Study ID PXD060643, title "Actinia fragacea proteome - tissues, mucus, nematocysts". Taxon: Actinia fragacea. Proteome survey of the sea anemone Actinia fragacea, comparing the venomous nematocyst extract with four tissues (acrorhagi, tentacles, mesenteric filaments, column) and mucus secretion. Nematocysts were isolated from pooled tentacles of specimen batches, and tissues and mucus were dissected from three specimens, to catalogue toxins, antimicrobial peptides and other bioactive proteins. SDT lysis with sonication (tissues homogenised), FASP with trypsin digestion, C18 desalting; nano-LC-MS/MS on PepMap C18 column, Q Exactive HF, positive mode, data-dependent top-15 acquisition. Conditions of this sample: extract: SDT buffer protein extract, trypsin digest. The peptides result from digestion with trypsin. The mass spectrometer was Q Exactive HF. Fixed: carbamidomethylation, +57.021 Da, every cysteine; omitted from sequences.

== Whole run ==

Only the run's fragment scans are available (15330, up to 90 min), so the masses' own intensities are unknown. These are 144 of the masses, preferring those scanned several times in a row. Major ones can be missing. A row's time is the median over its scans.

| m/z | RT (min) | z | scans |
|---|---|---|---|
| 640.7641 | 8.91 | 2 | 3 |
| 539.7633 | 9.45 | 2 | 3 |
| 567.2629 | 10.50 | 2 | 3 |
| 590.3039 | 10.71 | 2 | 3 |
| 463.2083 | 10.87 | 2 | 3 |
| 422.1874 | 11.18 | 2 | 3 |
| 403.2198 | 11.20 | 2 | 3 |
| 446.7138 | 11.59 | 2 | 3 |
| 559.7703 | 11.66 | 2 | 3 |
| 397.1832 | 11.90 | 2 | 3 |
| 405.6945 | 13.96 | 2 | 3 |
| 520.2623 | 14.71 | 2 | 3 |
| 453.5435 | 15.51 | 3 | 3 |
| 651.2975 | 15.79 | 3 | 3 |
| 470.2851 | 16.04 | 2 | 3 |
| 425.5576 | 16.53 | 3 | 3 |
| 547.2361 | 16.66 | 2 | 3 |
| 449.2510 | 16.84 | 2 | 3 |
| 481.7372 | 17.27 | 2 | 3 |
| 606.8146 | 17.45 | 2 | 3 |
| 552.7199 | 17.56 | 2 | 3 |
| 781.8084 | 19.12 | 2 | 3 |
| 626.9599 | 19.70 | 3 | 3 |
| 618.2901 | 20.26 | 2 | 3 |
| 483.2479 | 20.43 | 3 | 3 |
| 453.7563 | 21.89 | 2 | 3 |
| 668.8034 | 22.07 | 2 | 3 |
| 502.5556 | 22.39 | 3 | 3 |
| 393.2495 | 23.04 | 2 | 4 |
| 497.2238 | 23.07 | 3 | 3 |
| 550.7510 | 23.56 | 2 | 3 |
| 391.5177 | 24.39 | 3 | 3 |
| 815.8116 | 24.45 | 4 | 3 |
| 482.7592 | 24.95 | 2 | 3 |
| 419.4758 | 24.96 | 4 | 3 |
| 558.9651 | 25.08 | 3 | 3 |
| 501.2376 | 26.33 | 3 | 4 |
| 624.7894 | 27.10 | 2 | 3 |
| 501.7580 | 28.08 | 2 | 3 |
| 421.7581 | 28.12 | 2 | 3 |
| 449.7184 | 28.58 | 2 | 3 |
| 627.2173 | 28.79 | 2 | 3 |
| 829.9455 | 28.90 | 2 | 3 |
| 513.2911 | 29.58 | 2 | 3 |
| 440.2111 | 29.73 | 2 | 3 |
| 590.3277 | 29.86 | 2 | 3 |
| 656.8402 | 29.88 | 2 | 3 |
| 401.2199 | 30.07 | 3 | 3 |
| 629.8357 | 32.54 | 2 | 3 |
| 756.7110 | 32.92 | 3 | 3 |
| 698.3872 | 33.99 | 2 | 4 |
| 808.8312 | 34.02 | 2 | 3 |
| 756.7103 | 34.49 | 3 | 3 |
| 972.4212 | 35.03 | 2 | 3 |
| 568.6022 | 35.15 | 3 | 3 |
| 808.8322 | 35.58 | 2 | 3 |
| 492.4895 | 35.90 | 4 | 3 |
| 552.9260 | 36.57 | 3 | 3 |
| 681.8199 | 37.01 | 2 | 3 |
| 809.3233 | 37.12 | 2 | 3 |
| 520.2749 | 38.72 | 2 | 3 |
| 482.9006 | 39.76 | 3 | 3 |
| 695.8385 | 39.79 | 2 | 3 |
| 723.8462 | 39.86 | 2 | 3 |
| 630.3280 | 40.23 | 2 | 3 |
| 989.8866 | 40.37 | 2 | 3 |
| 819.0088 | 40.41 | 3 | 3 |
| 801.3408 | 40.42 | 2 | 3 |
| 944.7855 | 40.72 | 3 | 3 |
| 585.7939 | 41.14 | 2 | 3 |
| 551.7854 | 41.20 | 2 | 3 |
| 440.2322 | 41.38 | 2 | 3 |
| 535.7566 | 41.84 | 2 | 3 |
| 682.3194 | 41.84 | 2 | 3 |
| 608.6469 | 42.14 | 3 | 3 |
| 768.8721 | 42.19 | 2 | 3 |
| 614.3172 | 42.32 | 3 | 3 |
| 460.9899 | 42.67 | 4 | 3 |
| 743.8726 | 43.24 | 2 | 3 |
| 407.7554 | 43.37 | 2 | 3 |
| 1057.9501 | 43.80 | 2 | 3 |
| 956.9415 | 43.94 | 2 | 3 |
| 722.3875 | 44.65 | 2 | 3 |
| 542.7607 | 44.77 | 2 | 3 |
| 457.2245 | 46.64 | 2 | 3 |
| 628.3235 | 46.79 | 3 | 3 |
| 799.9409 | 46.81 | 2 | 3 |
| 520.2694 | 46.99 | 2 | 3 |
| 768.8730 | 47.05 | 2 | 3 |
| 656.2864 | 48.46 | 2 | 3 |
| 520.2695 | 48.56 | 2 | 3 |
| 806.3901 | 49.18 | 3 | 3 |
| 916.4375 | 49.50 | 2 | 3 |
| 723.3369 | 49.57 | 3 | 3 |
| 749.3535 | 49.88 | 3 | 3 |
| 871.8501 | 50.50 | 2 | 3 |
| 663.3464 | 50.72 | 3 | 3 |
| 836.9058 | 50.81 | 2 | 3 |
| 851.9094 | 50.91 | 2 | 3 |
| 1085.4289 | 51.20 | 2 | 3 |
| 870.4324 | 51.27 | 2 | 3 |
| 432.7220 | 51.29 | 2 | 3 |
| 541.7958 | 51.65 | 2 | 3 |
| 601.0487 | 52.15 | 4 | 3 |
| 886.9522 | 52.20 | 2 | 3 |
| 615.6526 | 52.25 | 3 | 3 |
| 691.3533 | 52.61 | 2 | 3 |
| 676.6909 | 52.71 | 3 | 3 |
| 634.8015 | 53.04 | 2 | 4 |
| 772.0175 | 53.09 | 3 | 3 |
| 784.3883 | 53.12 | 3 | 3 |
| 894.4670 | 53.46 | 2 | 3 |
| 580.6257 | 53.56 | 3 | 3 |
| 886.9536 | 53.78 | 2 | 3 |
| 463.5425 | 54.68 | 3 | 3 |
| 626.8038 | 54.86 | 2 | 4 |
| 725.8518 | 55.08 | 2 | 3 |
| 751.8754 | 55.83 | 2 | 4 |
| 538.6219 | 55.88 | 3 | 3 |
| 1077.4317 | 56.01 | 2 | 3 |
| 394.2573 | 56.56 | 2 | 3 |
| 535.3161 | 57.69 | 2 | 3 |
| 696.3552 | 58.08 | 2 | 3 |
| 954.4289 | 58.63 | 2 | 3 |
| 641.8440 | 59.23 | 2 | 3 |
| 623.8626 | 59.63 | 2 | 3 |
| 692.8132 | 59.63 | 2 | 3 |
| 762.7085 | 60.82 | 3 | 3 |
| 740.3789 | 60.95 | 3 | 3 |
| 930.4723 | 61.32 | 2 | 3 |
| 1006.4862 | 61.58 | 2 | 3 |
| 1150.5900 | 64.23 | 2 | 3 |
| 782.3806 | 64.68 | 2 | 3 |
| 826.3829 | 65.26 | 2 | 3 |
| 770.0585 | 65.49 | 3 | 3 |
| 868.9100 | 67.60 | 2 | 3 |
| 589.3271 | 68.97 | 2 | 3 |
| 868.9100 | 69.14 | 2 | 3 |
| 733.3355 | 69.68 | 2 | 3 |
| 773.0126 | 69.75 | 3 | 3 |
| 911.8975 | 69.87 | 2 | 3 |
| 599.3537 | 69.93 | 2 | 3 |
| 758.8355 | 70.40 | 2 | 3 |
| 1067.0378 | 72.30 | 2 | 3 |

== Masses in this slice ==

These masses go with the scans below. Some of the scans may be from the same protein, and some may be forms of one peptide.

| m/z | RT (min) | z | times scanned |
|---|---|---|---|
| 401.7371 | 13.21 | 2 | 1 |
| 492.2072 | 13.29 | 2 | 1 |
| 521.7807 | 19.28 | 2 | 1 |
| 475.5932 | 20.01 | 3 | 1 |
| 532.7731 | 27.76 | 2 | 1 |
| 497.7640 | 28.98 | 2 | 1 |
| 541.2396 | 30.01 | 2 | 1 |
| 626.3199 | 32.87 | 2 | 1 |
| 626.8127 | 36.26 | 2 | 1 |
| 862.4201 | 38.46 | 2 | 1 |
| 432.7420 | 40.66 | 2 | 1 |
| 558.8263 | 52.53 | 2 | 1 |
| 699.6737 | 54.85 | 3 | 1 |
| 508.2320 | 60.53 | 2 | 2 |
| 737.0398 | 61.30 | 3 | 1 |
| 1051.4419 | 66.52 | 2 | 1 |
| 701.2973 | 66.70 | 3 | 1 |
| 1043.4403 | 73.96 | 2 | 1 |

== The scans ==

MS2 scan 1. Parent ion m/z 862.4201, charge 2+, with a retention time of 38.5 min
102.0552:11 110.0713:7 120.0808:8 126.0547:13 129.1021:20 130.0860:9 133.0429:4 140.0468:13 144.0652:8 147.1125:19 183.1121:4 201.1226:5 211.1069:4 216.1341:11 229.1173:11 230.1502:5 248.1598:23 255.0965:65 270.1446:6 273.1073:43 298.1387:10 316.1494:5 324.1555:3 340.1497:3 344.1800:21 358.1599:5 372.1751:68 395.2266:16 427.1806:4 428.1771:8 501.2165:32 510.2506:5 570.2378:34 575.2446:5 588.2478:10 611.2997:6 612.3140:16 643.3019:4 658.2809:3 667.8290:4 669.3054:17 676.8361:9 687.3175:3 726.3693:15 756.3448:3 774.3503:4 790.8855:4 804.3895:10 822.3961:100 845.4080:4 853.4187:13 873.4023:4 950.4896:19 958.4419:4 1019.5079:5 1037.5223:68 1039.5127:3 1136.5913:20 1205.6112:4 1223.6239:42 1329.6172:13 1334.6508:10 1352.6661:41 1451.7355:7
Sequence: [Acetyl]-TEVESVSKPNTDFTK, probability 99%
Peak identities: imm E at 102.0552, imm F at 120.0808, y1-H2O at 129.1021, y1-NH3 at 130.0860, b1 at 144.0652, y1 at 147.1125, internal EV-CO at 201.1226, internal EV-H2O at 211.1069, internal SK at 216.1341, internal EV at 229.1173, y2-H2O at 230.1502, y2 at 248.1598, b2-H2O at 255.0965, b2 at 273.1073, internal VES-H2O at 298.1387, internal VES at 316.1494, internal EVE-H2O at 340.1497, a3 at 344.1800, internal EVE at 358.1599, b3 at 372.1751, y3 at 395.2266, internal PNTD at 428.1771, b4 at 501.2165, y4 at 510.2506, b5-H2O at 570.2378, internal PNTDF at 575.2446, b5 at 588.2478, y5 at 611.2997, y11(2+) at 612.3140, y12-H2O(2+) at 667.8290, b6-H2O at 669.3054, y12(2+) at 676.8361, b6 at 687.3175, y13(2+) at 726.3693, b7-H2O at 756.3448, b7 at 774.3503, y14(2+) at 790.8855, y7-H2O at 804.3895, y7 at 822.3961, precursor-H2O(2+) at 853.4187, y8 at 950.4896, y9-H2O at 1019.5079, y9 at 1037.5223, y10 at 1136.5913, y11-H2O at 1205.6112, y11 at 1223.6239, b12 at 1329.6172, y12-H2O at 1334.6508, y12 at 1352.6661, y13 at 1451.7355

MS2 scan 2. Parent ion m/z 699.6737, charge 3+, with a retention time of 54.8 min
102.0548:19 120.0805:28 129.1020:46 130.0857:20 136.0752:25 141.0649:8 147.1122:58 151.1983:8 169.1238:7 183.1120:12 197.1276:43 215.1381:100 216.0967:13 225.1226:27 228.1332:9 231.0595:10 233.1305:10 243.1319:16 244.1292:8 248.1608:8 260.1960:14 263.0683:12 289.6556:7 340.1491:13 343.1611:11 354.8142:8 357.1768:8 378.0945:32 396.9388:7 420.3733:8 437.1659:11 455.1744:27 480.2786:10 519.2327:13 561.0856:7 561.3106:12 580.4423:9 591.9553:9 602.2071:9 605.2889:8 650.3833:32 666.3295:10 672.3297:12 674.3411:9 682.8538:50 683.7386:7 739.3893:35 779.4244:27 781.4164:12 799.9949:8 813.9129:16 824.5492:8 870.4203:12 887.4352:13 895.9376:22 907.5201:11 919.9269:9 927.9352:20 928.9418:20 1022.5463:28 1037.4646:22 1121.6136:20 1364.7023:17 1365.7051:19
Sequence: ELDDM[Oxidation]INEVDKEGLGYIK, probability 99%
Peak identities: a1 at 102.0548, y1-H2O at 129.1020, y1-NH3 at 130.0857, imm Y at 136.0752, y1 at 147.1122, a2 at 215.1381, b2-H2O at 225.1226, internal IN at 228.1332, internal DD at 231.0595, b2 at 243.1319, internal DK at 244.1292, y2 at 260.1960, internal DM[Oxidation] at 263.0683, b3-H2O at 340.1491, internal NEV at 343.1611, internal INE at 357.1768, internal DDM[Oxidation] at 378.0945, b4-H2O at 455.1744, y4 at 480.2786, y10(2+) at 561.3106, b5-H2O at 602.2071, y6 at 650.3833, y12-NH3(2+) at 674.3411, y12(2+) at 682.8538, y13(2+) at 739.3893, y7 at 779.4244, y15(2+) at 870.4203, y16-CH4SO(2+) at 895.9376, y8 at 907.5201, y16(2+) at 927.9352, y9 at 1022.5463, y10 at 1121.6136, y12 at 1364.7023, y12 M+1 at 1365.7051

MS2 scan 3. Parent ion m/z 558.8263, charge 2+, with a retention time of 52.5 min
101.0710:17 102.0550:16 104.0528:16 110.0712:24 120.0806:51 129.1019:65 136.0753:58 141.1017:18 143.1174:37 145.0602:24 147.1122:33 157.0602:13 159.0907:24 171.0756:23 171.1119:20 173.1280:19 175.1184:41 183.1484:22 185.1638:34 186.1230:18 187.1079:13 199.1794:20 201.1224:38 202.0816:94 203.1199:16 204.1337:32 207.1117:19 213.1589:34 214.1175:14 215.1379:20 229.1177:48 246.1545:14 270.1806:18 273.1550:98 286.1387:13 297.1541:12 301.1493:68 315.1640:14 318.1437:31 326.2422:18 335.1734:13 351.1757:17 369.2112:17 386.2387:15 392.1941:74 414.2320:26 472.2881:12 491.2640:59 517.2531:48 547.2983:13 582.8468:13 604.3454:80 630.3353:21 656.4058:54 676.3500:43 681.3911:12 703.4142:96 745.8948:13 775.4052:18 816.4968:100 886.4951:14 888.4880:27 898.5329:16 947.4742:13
Sequence: SGGVLVIVGMGK, probability 99%
Peak identities: imm M at 104.0528, y1-H2O at 129.1019, b2 at 145.0602, y1 at 147.1122, y2-H2O at 186.1230, y2-NH3 at 187.1079, b3 at 202.0816, y2 at 204.1337, internal GGV at 214.1175, internal GVL at 270.1806, a4 at 273.1550, b4 at 301.1493, y3-NH3 at 318.1437, internal LVI at 326.2422, y3 at 335.1734, a5 at 386.2387, y4 at 392.1941, b5 at 414.2320, y5 at 491.2640, y6 at 604.3454, y7 at 703.4142, y8 at 816.4968, y9-NH3 at 898.5329

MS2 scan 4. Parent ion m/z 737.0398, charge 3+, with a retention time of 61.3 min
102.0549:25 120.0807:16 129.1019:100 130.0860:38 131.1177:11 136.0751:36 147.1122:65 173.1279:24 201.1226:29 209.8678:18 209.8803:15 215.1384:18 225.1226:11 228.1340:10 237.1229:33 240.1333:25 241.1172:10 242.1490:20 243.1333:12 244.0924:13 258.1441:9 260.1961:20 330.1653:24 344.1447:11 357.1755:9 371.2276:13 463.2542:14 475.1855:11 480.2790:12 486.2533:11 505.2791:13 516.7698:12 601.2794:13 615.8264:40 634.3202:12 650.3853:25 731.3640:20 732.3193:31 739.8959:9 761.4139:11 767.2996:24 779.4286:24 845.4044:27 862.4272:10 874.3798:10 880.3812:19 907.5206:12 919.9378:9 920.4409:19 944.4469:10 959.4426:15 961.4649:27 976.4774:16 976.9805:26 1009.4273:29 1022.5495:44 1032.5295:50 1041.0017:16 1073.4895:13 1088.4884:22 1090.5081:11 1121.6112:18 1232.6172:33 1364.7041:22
Against scan 2, this peptide measures about 112.10 Da heavier. The peaks in common include that scan's y2, y4, y6, y7, y8, y9, y10 and y12.
Sequence: KELDDMINEVDKEGLGYIK, probability 99%
Peak identities: imm E at 102.0549, y1-H2O at 129.1019, y1-NH3 at 130.0860, imm Y at 136.0751, y1 at 147.1122, internal EL-CO at 215.1384, internal EL-H2O at 225.1226, internal IN at 228.1340, b2-H2O at 240.1333, b2-NH3 at 241.1172, internal EL at 243.1333, internal NE at 244.0924, b2 at 258.1441, y2 at 260.1961, internal LDD at 344.1447, internal INE at 357.1755, b3 at 371.2276, y4-NH3 at 463.2542, internal LDDM at 475.1855, y4 at 480.2790, b4 at 486.2533, b5 at 601.2794, y6 at 650.3853, precursor-NH3(3+) at 731.3640, b6 at 732.3193, y7-H2O at 761.4139, y7 at 779.4286, b7 at 845.4044, y15(2+) at 862.4272, y8 at 907.5206, y16(2+) at 919.9378, y16(2+) M+1 at 920.4409, b8 at 959.4426, y17(2+) at 976.4774, y17(2+) M+1 at 976.9805, y9 at 1022.5495, y18(2+) at 1041.0017, b9 at 1088.4884, y10 at 1121.6112, y12 at 1364.7041
Likely also present: KFESDCIELENNVENLMK, 3+, precursor 738.01. Ions: y4 at 505.2791, y5 at 634.3202, b6 at 767.2996, b7 at 880.3812, b8 at 1009.4273, y9 at 1090.5081

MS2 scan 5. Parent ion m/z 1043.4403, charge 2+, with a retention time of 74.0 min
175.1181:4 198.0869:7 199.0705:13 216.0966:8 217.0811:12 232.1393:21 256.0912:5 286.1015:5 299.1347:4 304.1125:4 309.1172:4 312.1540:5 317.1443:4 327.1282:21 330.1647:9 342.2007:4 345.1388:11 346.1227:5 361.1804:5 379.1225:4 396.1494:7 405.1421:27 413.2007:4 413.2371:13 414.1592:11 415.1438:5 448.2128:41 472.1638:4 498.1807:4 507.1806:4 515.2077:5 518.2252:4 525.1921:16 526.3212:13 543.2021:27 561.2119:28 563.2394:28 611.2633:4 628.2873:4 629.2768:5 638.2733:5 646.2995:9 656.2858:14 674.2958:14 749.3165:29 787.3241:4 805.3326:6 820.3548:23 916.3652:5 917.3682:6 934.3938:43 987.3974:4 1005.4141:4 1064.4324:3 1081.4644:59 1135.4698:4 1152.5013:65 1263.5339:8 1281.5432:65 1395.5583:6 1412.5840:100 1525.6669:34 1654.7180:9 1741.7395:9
Sequence: AGSESEIMEAFNAWDSEGR, probability 99%
Peak identities: y1 at 175.1181, b3-H2O at 198.0869, internal SE-H2O at 199.0705, b3 at 216.0966, internal SE at 217.0811, y2 at 232.1393, internal SES-H2O at 286.1015, internal SES at 304.1125, internal SEI-H2O at 312.1540, a4 at 317.1443, b4-H2O at 327.1282, internal SEI at 330.1647, b4 at 345.1388, internal ESE at 346.1227, y3 at 361.1804, b5-H2O at 414.1592, y4 at 448.2128, b6-H2O at 543.2021, b6 at 561.2119, y5 at 563.2394, a7 at 646.2995, b7-H2O at 656.2858, b7 at 674.2958, y6 at 749.3165, b8-H2O at 787.3241, b8 at 805.3326, y7 at 820.3548, b9-H2O at 916.3652, y8-NH3 at 917.3682, b10-H2O at 987.3974, b10 at 1005.4141, y9-NH3 at 1064.4324, y9 at 1081.4644, y10-NH3 at 1135.4698, y11-H2O at 1263.5339, y11 at 1281.5432, y12-NH3 at 1395.5583, y12 at 1412.5840, y13 at 1525.6669, y14 at 1654.7180, y15 at 1741.7395

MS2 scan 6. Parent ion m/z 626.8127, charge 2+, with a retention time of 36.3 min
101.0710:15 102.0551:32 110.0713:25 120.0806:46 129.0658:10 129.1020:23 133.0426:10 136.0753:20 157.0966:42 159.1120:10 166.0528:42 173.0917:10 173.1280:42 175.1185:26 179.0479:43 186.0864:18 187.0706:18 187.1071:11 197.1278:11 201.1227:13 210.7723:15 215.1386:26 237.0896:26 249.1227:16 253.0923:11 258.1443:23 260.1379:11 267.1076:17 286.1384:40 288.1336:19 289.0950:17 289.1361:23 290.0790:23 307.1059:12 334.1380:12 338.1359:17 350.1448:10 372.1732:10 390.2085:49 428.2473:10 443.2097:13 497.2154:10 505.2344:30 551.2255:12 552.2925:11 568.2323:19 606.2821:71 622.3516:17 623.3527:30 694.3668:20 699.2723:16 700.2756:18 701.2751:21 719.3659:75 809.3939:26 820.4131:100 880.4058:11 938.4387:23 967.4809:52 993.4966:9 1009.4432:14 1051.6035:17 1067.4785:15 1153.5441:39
Sequence: VGQ[Deamidated]FTLTDSQR, probability 99%
Peak identities: imm Q at 101.0710, imm F at 120.0806, a2 at 129.1020, b2 at 157.0966, y1 at 175.1185, internal GQ[Deamidated] at 187.0706, internal TL-H2O at 197.1278, internal TL at 215.1386, internal FT at 249.1227, a3 at 258.1443, b3 at 286.1384, internal GQ[Deamidated]F at 334.1380, y3 at 390.2085, y4 at 505.2344, y5 at 606.2821, y6 at 719.3659, y7 at 820.4131, y8 at 967.4809, y10 at 1153.5441

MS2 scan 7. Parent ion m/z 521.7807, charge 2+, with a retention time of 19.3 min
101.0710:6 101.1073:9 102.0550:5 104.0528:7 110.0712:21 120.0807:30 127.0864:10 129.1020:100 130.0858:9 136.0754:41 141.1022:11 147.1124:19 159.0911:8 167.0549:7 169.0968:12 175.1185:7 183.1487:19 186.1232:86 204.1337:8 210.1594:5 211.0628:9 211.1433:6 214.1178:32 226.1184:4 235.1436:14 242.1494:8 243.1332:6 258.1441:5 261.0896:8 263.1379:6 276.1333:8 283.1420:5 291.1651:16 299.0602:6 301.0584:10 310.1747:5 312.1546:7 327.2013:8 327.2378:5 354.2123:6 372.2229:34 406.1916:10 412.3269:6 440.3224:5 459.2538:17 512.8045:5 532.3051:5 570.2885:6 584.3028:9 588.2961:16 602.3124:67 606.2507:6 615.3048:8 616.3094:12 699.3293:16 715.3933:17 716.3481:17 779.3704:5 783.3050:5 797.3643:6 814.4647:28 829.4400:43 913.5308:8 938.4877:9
Sequence: NVLQESPAGK, probability 99%
Peak identities: imm Q at 101.0710, imm K at 101.1073, imm E at 102.0550, y1-H2O at 129.1020, y1-NH3 at 130.0858, y1 at 147.1124, a2 at 186.1232, y2 at 204.1337, b2 at 214.1178, internal PAG at 226.1184, y3-NH3 at 258.1441, b3-NH3 at 310.1747, b3 at 327.2013, y4-H2O at 354.2123, y4 at 372.2229, y5 at 459.2538, y6-H2O at 570.2885, b5 at 584.3028, y6 at 588.2961, y7-NH3 at 699.3293, y7 at 716.3481, y8 at 829.4400

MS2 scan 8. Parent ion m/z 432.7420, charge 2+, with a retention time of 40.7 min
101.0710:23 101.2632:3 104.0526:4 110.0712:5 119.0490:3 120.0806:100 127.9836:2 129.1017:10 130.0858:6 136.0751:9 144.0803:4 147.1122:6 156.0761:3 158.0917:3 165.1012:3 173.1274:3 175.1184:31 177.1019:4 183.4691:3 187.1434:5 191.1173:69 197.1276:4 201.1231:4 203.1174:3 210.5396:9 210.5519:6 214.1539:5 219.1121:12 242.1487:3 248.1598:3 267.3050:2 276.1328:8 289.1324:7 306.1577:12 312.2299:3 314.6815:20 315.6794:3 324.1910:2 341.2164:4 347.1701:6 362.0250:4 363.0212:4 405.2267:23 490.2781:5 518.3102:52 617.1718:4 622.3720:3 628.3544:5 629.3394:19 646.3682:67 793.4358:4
Sequence: AFQLVMR, probability 99%
Peak identities: imm Q at 101.0710, imm M at 104.0526, imm F at 120.0806, y1-NH3 at 158.0917, y1 at 175.1184, a2 at 191.1173, internal QL-CO at 214.1539, b2 at 219.1121, internal QL at 242.1487, internal FQ at 276.1328, y2-NH3 at 289.1324, y2 at 306.1577, internal QLV at 341.2164, b3 at 347.1701, y3 at 405.2267, y4 at 518.3102, y5-NH3 at 629.3394, y5 at 646.3682, y6 at 793.4358

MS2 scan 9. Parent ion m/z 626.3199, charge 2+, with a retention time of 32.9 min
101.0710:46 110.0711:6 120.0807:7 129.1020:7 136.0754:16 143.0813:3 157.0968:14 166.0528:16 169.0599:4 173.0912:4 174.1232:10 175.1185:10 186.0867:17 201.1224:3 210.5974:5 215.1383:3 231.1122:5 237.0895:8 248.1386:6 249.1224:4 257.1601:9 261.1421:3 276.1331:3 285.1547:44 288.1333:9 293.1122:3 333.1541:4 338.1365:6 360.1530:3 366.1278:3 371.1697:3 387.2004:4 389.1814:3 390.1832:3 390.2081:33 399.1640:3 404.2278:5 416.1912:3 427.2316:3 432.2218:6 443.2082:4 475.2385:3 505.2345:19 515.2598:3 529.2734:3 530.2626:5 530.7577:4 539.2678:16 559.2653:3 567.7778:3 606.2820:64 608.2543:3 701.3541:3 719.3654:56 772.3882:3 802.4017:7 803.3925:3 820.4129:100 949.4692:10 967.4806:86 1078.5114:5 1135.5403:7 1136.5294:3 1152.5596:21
Compared with scan 6, this peptide measures about 0.99 Da lighter. Recurring here: scan 6's b2, y1, y3, y4, y5, y6, y7 and y8. Shifted by that mass: scan 6's b3 to 285.1547, y10 to 1152.5596.
Sequence: VGQFTLTDSQR, probability 99%
Peak identities: imm Q at 101.0710, imm F at 120.0807, a2 at 129.1020, b2 at 157.0968, y1 at 175.1185, internal GQ at 186.0867, internal TL at 215.1383, internal FT-H2O at 231.1122, internal QF-CO at 248.1386, internal FT at 249.1224, a3 at 257.1601, internal QF at 276.1331, b3 at 285.1547, internal GQF at 333.1541, y3 at 390.2081, a4 at 404.2278, b4 at 432.2218, y8-H2O(2+) at 475.2385, y4 at 505.2345, b5-H2O at 515.2598, y9-H2O(2+) at 539.2678, y10-H2O(2+) at 567.7778, y5 at 606.2820, y6-H2O at 701.3541, y6 at 719.3654, y7-H2O at 802.4017, y7-NH3 at 803.3925, y7 at 820.4129, y8 at 967.4806, y9-NH3 at 1078.5114, y10-NH3 at 1135.5403, y10 at 1152.5596

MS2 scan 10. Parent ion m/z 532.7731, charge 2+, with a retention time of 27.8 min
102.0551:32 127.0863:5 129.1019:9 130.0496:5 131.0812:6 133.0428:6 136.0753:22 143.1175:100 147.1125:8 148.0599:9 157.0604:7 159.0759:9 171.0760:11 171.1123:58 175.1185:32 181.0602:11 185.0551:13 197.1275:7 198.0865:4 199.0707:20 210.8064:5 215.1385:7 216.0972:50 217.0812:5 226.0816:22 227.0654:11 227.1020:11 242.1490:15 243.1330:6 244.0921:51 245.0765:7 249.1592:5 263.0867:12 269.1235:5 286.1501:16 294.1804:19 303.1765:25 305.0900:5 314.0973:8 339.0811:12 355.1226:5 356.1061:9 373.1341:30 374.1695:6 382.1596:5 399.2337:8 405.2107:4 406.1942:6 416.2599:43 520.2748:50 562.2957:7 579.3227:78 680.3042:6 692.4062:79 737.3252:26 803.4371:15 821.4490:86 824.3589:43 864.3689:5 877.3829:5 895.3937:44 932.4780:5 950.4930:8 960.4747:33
Sequence: NEELYIQR, probability 99%
Peak identities: imm E at 102.0551, imm Y at 136.0753, y1 at 175.1185, internal EL-CO at 215.1385, a2 at 216.0972, b2-H2O at 226.0816, b2-NH3 at 227.0654, internal EL at 243.1330, b2 at 244.0921, y2-NH3 at 286.1501, y2 at 303.1765, b3-H2O at 355.1226, b3-NH3 at 356.1061, b3 at 373.1341, y3-NH3 at 399.2337, internal YIQ at 405.2107, internal ELY at 406.1942, y3 at 416.2599, y4-NH3 at 562.2957, y4 at 579.3227, y5 at 692.4062, y6-H2O at 803.4371, y6 at 821.4490, y7-H2O at 932.4780, y7 at 950.4930
Likely also present: GLASGCPEFK, 2+, precursor 533.26. Ions: y1 at 147.1125, b2 at 171.1123, b3 at 242.1490, y2 at 294.1804, y4 at 520.2748, y5 at 680.3042, y6 at 737.3252, y7 at 824.3589, y8 at 895.3937

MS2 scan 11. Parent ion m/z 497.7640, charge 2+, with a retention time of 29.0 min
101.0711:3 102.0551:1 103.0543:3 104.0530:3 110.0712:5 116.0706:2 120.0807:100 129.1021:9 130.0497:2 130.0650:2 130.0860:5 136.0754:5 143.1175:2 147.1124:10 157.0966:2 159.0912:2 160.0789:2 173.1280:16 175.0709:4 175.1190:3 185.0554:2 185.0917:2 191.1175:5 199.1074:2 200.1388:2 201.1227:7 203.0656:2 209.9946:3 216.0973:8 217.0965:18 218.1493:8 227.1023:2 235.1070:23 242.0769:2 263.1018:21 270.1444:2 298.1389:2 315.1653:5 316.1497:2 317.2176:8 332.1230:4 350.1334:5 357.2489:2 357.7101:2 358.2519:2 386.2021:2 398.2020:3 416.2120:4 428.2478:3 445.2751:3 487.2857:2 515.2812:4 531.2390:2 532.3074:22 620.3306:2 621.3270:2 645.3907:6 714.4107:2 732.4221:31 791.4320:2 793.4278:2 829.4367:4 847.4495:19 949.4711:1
Sequence: FDSLSQVAK, probability 99%
Peak identities: imm Q at 101.0711, imm F at 120.0807, y1-H2O at 129.1021, y1-NH3 at 130.0860, y1 at 147.1124, internal DS-CO at 175.0709, internal DS-H2O at 185.0554, y2-H2O at 200.1388, y2-NH3 at 201.1227, internal DS at 203.0656, internal SQ at 216.0973, y2 at 218.1493, a2 at 235.1070, b2 at 263.1018, internal DSL-H2O at 298.1389, internal SQV at 315.1653, internal DSL at 316.1497, y3 at 317.2176, b3-H2O at 332.1230, b3 at 350.1334, y7-H2O(2+) at 357.7101, internal SQVA at 386.2021, internal SLSQ at 416.2120, y4-NH3 at 428.2478, y4 at 445.2751, y5-NH3 at 515.2812, y5 at 532.3074, y6 at 645.3907, y7-H2O at 714.4107, y7 at 732.4221, y8-H2O at 829.4367, y8 at 847.4495

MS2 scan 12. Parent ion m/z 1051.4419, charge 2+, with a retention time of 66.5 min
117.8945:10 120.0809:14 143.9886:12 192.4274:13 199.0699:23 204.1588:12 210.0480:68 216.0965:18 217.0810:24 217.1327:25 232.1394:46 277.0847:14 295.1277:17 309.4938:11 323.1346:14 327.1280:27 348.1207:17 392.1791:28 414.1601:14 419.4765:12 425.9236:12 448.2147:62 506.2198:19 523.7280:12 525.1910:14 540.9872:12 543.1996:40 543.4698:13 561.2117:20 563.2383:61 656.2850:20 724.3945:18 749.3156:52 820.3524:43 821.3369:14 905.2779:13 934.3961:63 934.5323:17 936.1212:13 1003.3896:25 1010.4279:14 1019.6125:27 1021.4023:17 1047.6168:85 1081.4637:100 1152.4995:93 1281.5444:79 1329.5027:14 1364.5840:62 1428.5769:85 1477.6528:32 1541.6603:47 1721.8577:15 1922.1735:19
Compared with scan 5, the neutral mass is about 16.00 Da heavier. Shared peaks include that scan's b6, y2, y4, y5, y6, y7, y9 and y11. Shifted by that mass: scan 5's b8 to 821.3369, b10 to 1021.4023, y12 to 1428.5769, y13 to 1541.6603.
Sequence: AGSESEIM[Oxidation]EAFNAWDSEGR, probability 99%
Peak identities: imm F at 120.0809, internal SE-H2O at 199.0699, b3 at 216.0965, internal SE at 217.0810, y2 at 232.1394, internal M[Oxidation]E at 277.0847, b4-H2O at 327.1280, internal M[Oxidation]EA at 348.1207, b5-H2O at 414.1601, y4 at 448.2147, b6-H2O at 543.1996, b6 at 561.2117, y5 at 563.2383, b7-H2O at 656.2850, y6 at 749.3156, y7 at 820.3524, b8 at 821.3369, y8 at 934.3961, b10-H2O at 1003.3896, b10 at 1021.4023, y9 at 1081.4637, y10 at 1152.4995, y11 at 1281.5444, y12-CH4SO at 1364.5840, y12 at 1428.5769, y13-CH4SO at 1477.6528, y13 at 1541.6603

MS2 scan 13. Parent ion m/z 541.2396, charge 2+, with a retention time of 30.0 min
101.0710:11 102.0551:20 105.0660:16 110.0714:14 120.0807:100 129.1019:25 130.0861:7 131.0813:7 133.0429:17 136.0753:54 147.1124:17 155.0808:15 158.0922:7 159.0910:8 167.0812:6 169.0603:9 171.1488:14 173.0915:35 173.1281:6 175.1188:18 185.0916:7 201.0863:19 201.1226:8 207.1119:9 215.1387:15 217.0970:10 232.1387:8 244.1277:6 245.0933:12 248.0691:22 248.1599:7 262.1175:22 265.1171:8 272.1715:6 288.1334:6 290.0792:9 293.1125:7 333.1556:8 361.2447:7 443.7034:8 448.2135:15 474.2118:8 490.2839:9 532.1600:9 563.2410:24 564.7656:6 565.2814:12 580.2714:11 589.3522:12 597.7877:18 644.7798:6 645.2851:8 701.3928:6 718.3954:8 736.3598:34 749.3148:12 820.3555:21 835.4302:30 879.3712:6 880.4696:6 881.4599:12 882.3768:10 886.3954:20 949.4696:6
Compared with scan 5, the neutral mass is about 1004.40 Da lighter. Recurring here: that scan's y1, y2, y4, y5, y6 and y7.
Sequence: FNAWDSEGR, probability 99%
Peak identities: imm E at 102.0551, imm F at 120.0807, y1-NH3 at 158.0922, imm W at 159.0910, y1 at 175.1188, y2 at 232.1387, b2-NH3 at 245.0933, b2 at 262.1175, b3 at 333.1556, y4 at 448.2135, y5 at 563.2410, y6 at 749.3148, y7 at 820.3555

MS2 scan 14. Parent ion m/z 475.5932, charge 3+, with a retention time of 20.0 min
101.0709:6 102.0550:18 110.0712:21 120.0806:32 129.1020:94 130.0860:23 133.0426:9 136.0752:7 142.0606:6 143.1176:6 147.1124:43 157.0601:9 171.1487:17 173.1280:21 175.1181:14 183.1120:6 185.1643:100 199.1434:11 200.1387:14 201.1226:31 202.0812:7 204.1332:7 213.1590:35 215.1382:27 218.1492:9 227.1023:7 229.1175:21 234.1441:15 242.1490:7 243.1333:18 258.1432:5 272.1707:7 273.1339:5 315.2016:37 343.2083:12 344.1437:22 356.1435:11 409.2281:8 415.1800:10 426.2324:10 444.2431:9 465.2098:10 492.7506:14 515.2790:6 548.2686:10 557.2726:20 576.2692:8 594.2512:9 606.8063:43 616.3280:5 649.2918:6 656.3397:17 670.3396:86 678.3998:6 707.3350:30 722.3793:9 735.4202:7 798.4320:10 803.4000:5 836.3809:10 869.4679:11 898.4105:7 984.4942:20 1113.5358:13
Sequence: IVVEDAKPEEPAK, probability 99%
Peak identities: imm E at 102.0550, y1-H2O at 129.1020, y1-NH3 at 130.0860, y1 at 147.1124, internal VV-CO at 171.1487, a2 at 185.1643, internal VV at 199.1434, y2-H2O at 200.1387, y2-NH3 at 201.1226, b2 at 213.1590, y2 at 218.1492, internal PE at 227.1023, internal VE at 229.1175, y3 at 315.2016, internal VED at 344.1437, internal PEE at 356.1435, internal VEDA at 415.1800, y4-H2O at 426.2324, y4 at 444.2431, y9(2+) at 492.7506, y10-H2O(2+) at 548.2686, y10(2+) at 557.2726, y11(2+) at 606.8063, y12(2+) at 656.3397, y6 at 670.3396, y7 at 798.4320, y8 at 869.4679, y9 at 984.4942, y10 at 1113.5358

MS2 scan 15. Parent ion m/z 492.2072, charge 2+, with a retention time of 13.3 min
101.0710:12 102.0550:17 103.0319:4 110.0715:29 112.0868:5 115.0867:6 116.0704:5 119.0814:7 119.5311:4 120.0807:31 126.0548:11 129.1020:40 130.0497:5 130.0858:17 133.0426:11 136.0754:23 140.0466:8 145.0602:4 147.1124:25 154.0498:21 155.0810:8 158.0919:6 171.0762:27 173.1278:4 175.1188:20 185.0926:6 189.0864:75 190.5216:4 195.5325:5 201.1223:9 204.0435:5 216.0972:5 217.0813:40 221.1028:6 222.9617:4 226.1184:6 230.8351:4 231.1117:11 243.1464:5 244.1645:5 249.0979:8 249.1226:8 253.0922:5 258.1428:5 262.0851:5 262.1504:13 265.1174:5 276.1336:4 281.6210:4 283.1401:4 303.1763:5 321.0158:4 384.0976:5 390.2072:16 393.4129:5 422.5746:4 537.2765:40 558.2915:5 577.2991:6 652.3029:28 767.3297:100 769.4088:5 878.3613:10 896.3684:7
Sequence: SEDDFQSR, probability 99%
Peak identities: imm Q at 101.0710, imm E at 102.0550, imm R-NH3 at 112.0868, imm F at 120.0807, y1-NH3 at 158.0919, y1 at 175.1188, a2 at 189.0864, internal QS at 216.0972, b2 at 217.0813, y2 at 262.1504, internal FQ at 276.1336, y3 at 390.2072, y4 at 537.2765, y5 at 652.3029, y6 at 767.3297, y7-H2O at 878.3613, y7 at 896.3684

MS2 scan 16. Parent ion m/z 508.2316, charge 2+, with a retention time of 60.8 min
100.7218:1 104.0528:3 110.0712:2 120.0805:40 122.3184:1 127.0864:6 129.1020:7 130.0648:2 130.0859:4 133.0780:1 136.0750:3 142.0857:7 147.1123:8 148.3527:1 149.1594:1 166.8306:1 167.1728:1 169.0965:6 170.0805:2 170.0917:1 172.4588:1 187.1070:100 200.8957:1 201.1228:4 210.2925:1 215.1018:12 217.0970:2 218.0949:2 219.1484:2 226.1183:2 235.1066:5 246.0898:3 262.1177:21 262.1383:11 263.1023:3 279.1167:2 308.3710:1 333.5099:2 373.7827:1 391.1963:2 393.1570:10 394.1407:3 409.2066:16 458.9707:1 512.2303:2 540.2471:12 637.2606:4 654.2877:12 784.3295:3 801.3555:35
Sequence: DVFNMFDK, probability 99%
Peak identities: imm M at 104.0528, imm F at 120.0805, y1-H2O at 129.1020, y1-NH3 at 130.0859, y1 at 147.1123, a2 at 187.1070, b2 at 215.1018, internal NM-CO at 218.0949, internal FD-CO at 235.1066, internal NM at 246.0898, internal FN at 262.1177, y2 at 262.1383, internal FD at 263.1023, internal MF at 279.1167, y3-H2O at 391.1963, internal FNM at 393.1570, internal MFD at 394.1407, y3 at 409.2066, y4 at 540.2471, y5-NH3 at 637.2606, y5 at 654.2877, y6-NH3 at 784.3295, y6 at 801.3555

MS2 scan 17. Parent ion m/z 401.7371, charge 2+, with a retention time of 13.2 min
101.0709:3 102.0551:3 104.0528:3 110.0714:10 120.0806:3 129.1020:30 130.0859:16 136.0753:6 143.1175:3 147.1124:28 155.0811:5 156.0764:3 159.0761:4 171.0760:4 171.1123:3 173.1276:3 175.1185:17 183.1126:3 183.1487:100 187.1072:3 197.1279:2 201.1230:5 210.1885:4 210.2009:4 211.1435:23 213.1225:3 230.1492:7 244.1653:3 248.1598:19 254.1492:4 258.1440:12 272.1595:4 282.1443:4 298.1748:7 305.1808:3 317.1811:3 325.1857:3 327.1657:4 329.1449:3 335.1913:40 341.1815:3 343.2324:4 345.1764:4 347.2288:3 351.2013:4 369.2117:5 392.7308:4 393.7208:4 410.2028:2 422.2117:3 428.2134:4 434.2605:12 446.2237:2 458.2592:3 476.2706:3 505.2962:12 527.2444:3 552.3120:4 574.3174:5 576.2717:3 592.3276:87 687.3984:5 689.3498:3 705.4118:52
Sequence: PLSAVSTK, probability 99%
Peak identities: y1-H2O at 129.1020, y1-NH3 at 130.0859, internal AV-CO at 143.1175, y1 at 147.1124, internal SA at 159.0761, internal AV at 171.1123, internal LS-CO at 173.1276, internal LS-H2O at 183.1126, a2 at 183.1487, internal VS at 187.1072, internal LS at 201.1230, b2 at 211.1435, y2-H2O at 230.1492, y2 at 248.1598, internal LSA-H2O at 254.1492, internal SAV at 258.1440, internal LSA at 272.1595, b3 at 298.1748, y3-H2O at 317.1811, y3 at 335.1913, internal SAVS at 345.1764, b4-H2O at 351.2013, b4 at 369.2117, precursor-H2O(2+) at 392.7308, y4 at 434.2605, y5 at 505.2962, y6-H2O at 574.3174, y6 at 592.3276, y7-H2O at 687.3984, y7 at 705.4118

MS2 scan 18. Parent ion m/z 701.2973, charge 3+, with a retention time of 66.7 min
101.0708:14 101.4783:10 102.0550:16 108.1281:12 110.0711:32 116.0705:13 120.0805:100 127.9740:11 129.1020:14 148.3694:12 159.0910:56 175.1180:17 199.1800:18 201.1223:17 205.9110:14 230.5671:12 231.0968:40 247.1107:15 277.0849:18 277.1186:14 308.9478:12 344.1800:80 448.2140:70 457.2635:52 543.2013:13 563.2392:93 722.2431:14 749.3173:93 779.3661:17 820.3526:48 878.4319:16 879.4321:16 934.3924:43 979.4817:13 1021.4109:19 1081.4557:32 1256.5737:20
The same neutral mass as scan 12, in a different charge state and at about the same time. The peaks in common include scan 12's b10, y4, y5, y6, y7, y8 and y9.
Sequence: AGSESEIM[Oxidation]EAFNAWDSEGR, probability 90%
Peak identities: a2 at 101.0708, imm E at 102.0550, imm F at 120.0805, imm W at 159.0910, y1 at 175.1180, internal M[Oxidation]E at 277.0849, y4 at 448.2140, b6-H2O at 543.2013, y5 at 563.2392, y6 at 749.3173, y7 at 820.3526, y8 at 934.3924, b10 at 1021.4109, y9 at 1081.4557

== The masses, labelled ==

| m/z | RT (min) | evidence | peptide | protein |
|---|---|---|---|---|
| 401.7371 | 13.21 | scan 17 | PLSAVSTK | Microtubule-associated protein futsch-like isoform X1 (A0A6P8HHH8) |
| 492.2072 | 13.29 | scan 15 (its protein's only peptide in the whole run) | SEDDFQSR | Thioredoxin, mitochondrial-like (A0A6P8HUS7) (rests on one peptide) |
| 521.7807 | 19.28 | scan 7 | NVLQESPAGK | Microtubule-associated protein futsch-like isoform X1 (A0A6P8HHH8) |
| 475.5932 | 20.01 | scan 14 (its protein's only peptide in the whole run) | IVVEDAKPEEPAK | Pollen-specific leucine-rich repeat extensin-like protein 1 isoform X1 (A0A6P8IL92) (rests on one peptide) |
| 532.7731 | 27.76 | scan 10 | NEELYIQR | Cytosolic non-specific dipeptidase-like isoform X1 (A0A6P8J1E9) |
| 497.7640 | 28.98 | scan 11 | FDSLSQVAK | Uncharacterized protein LOC116290550 (A0A6P8HLB7) |
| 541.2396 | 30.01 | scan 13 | FNAWDSEGR | Calmodulin-like protein 12 (A0A6P8IVY0) |
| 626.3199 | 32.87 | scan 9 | VGQFTLTDSQR | Calmodulin-like protein 12 (A0A6P8IVY0) |
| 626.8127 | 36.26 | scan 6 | VGQ[Deamidated]FTLTDSQR | Calmodulin-like protein 12 (A0A6P8IVY0) |
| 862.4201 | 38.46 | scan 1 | [Acetyl]-TEVESVSKPNTDFTK | La-related protein 1B-like (A0A6P8HJB4) |
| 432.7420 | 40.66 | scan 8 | AFQLVMR | Actin-related protein 2/3 complex subunit 5 (A0A6P8IPW5) |
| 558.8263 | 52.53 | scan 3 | SGGVLVIVGMGK | Sorbitol dehydrogenase (A0A6P8HKA1) |
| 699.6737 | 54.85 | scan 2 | ELDDM[Oxidation]INEVDKEGLGYIK | Calmodulin-like protein 12 (A0A6P8IVY0) |
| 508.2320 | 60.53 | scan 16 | DVFNMFDK | Calmodulin-like protein 12 (A0A6P8IVY0) |
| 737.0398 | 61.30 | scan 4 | KELDDMINEVDKEGLGYIK | Calmodulin-like protein 12 (A0A6P8IVY0) |
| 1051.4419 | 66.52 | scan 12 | AGSESEIM[Oxidation]EAFNAWDSEGR | Calmodulin-like protein 12 (A0A6P8IVY0) |
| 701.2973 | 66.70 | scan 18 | AGSESEIM[Oxidation]EAFNAWDSEGR | Calmodulin-like protein 12 (A0A6P8IVY0) |
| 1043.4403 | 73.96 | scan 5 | AGSESEIMEAFNAWDSEGR | Calmodulin-like protein 12 (A0A6P8IVY0) |

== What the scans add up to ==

- Scans 2, 4, 5, 6, 9, 12, 13, 16 and 18: 6 peptides of Calmodulin-like protein 12 (LOC116305655, A0A6P8IVY0, Actinia tenebrosa). These scans cover residues 2-12, 196-203, 228-246 and 260-278 of its 327 residues.
- Scans 7 and 17: 2 peptides of Microtubule-associated protein futsch-like isoform X1 (LOC116292168, A0A6P8HHH8, Actinia tenebrosa). These scans cover residues 674-683 and 1188-1195 of its 1438 residues.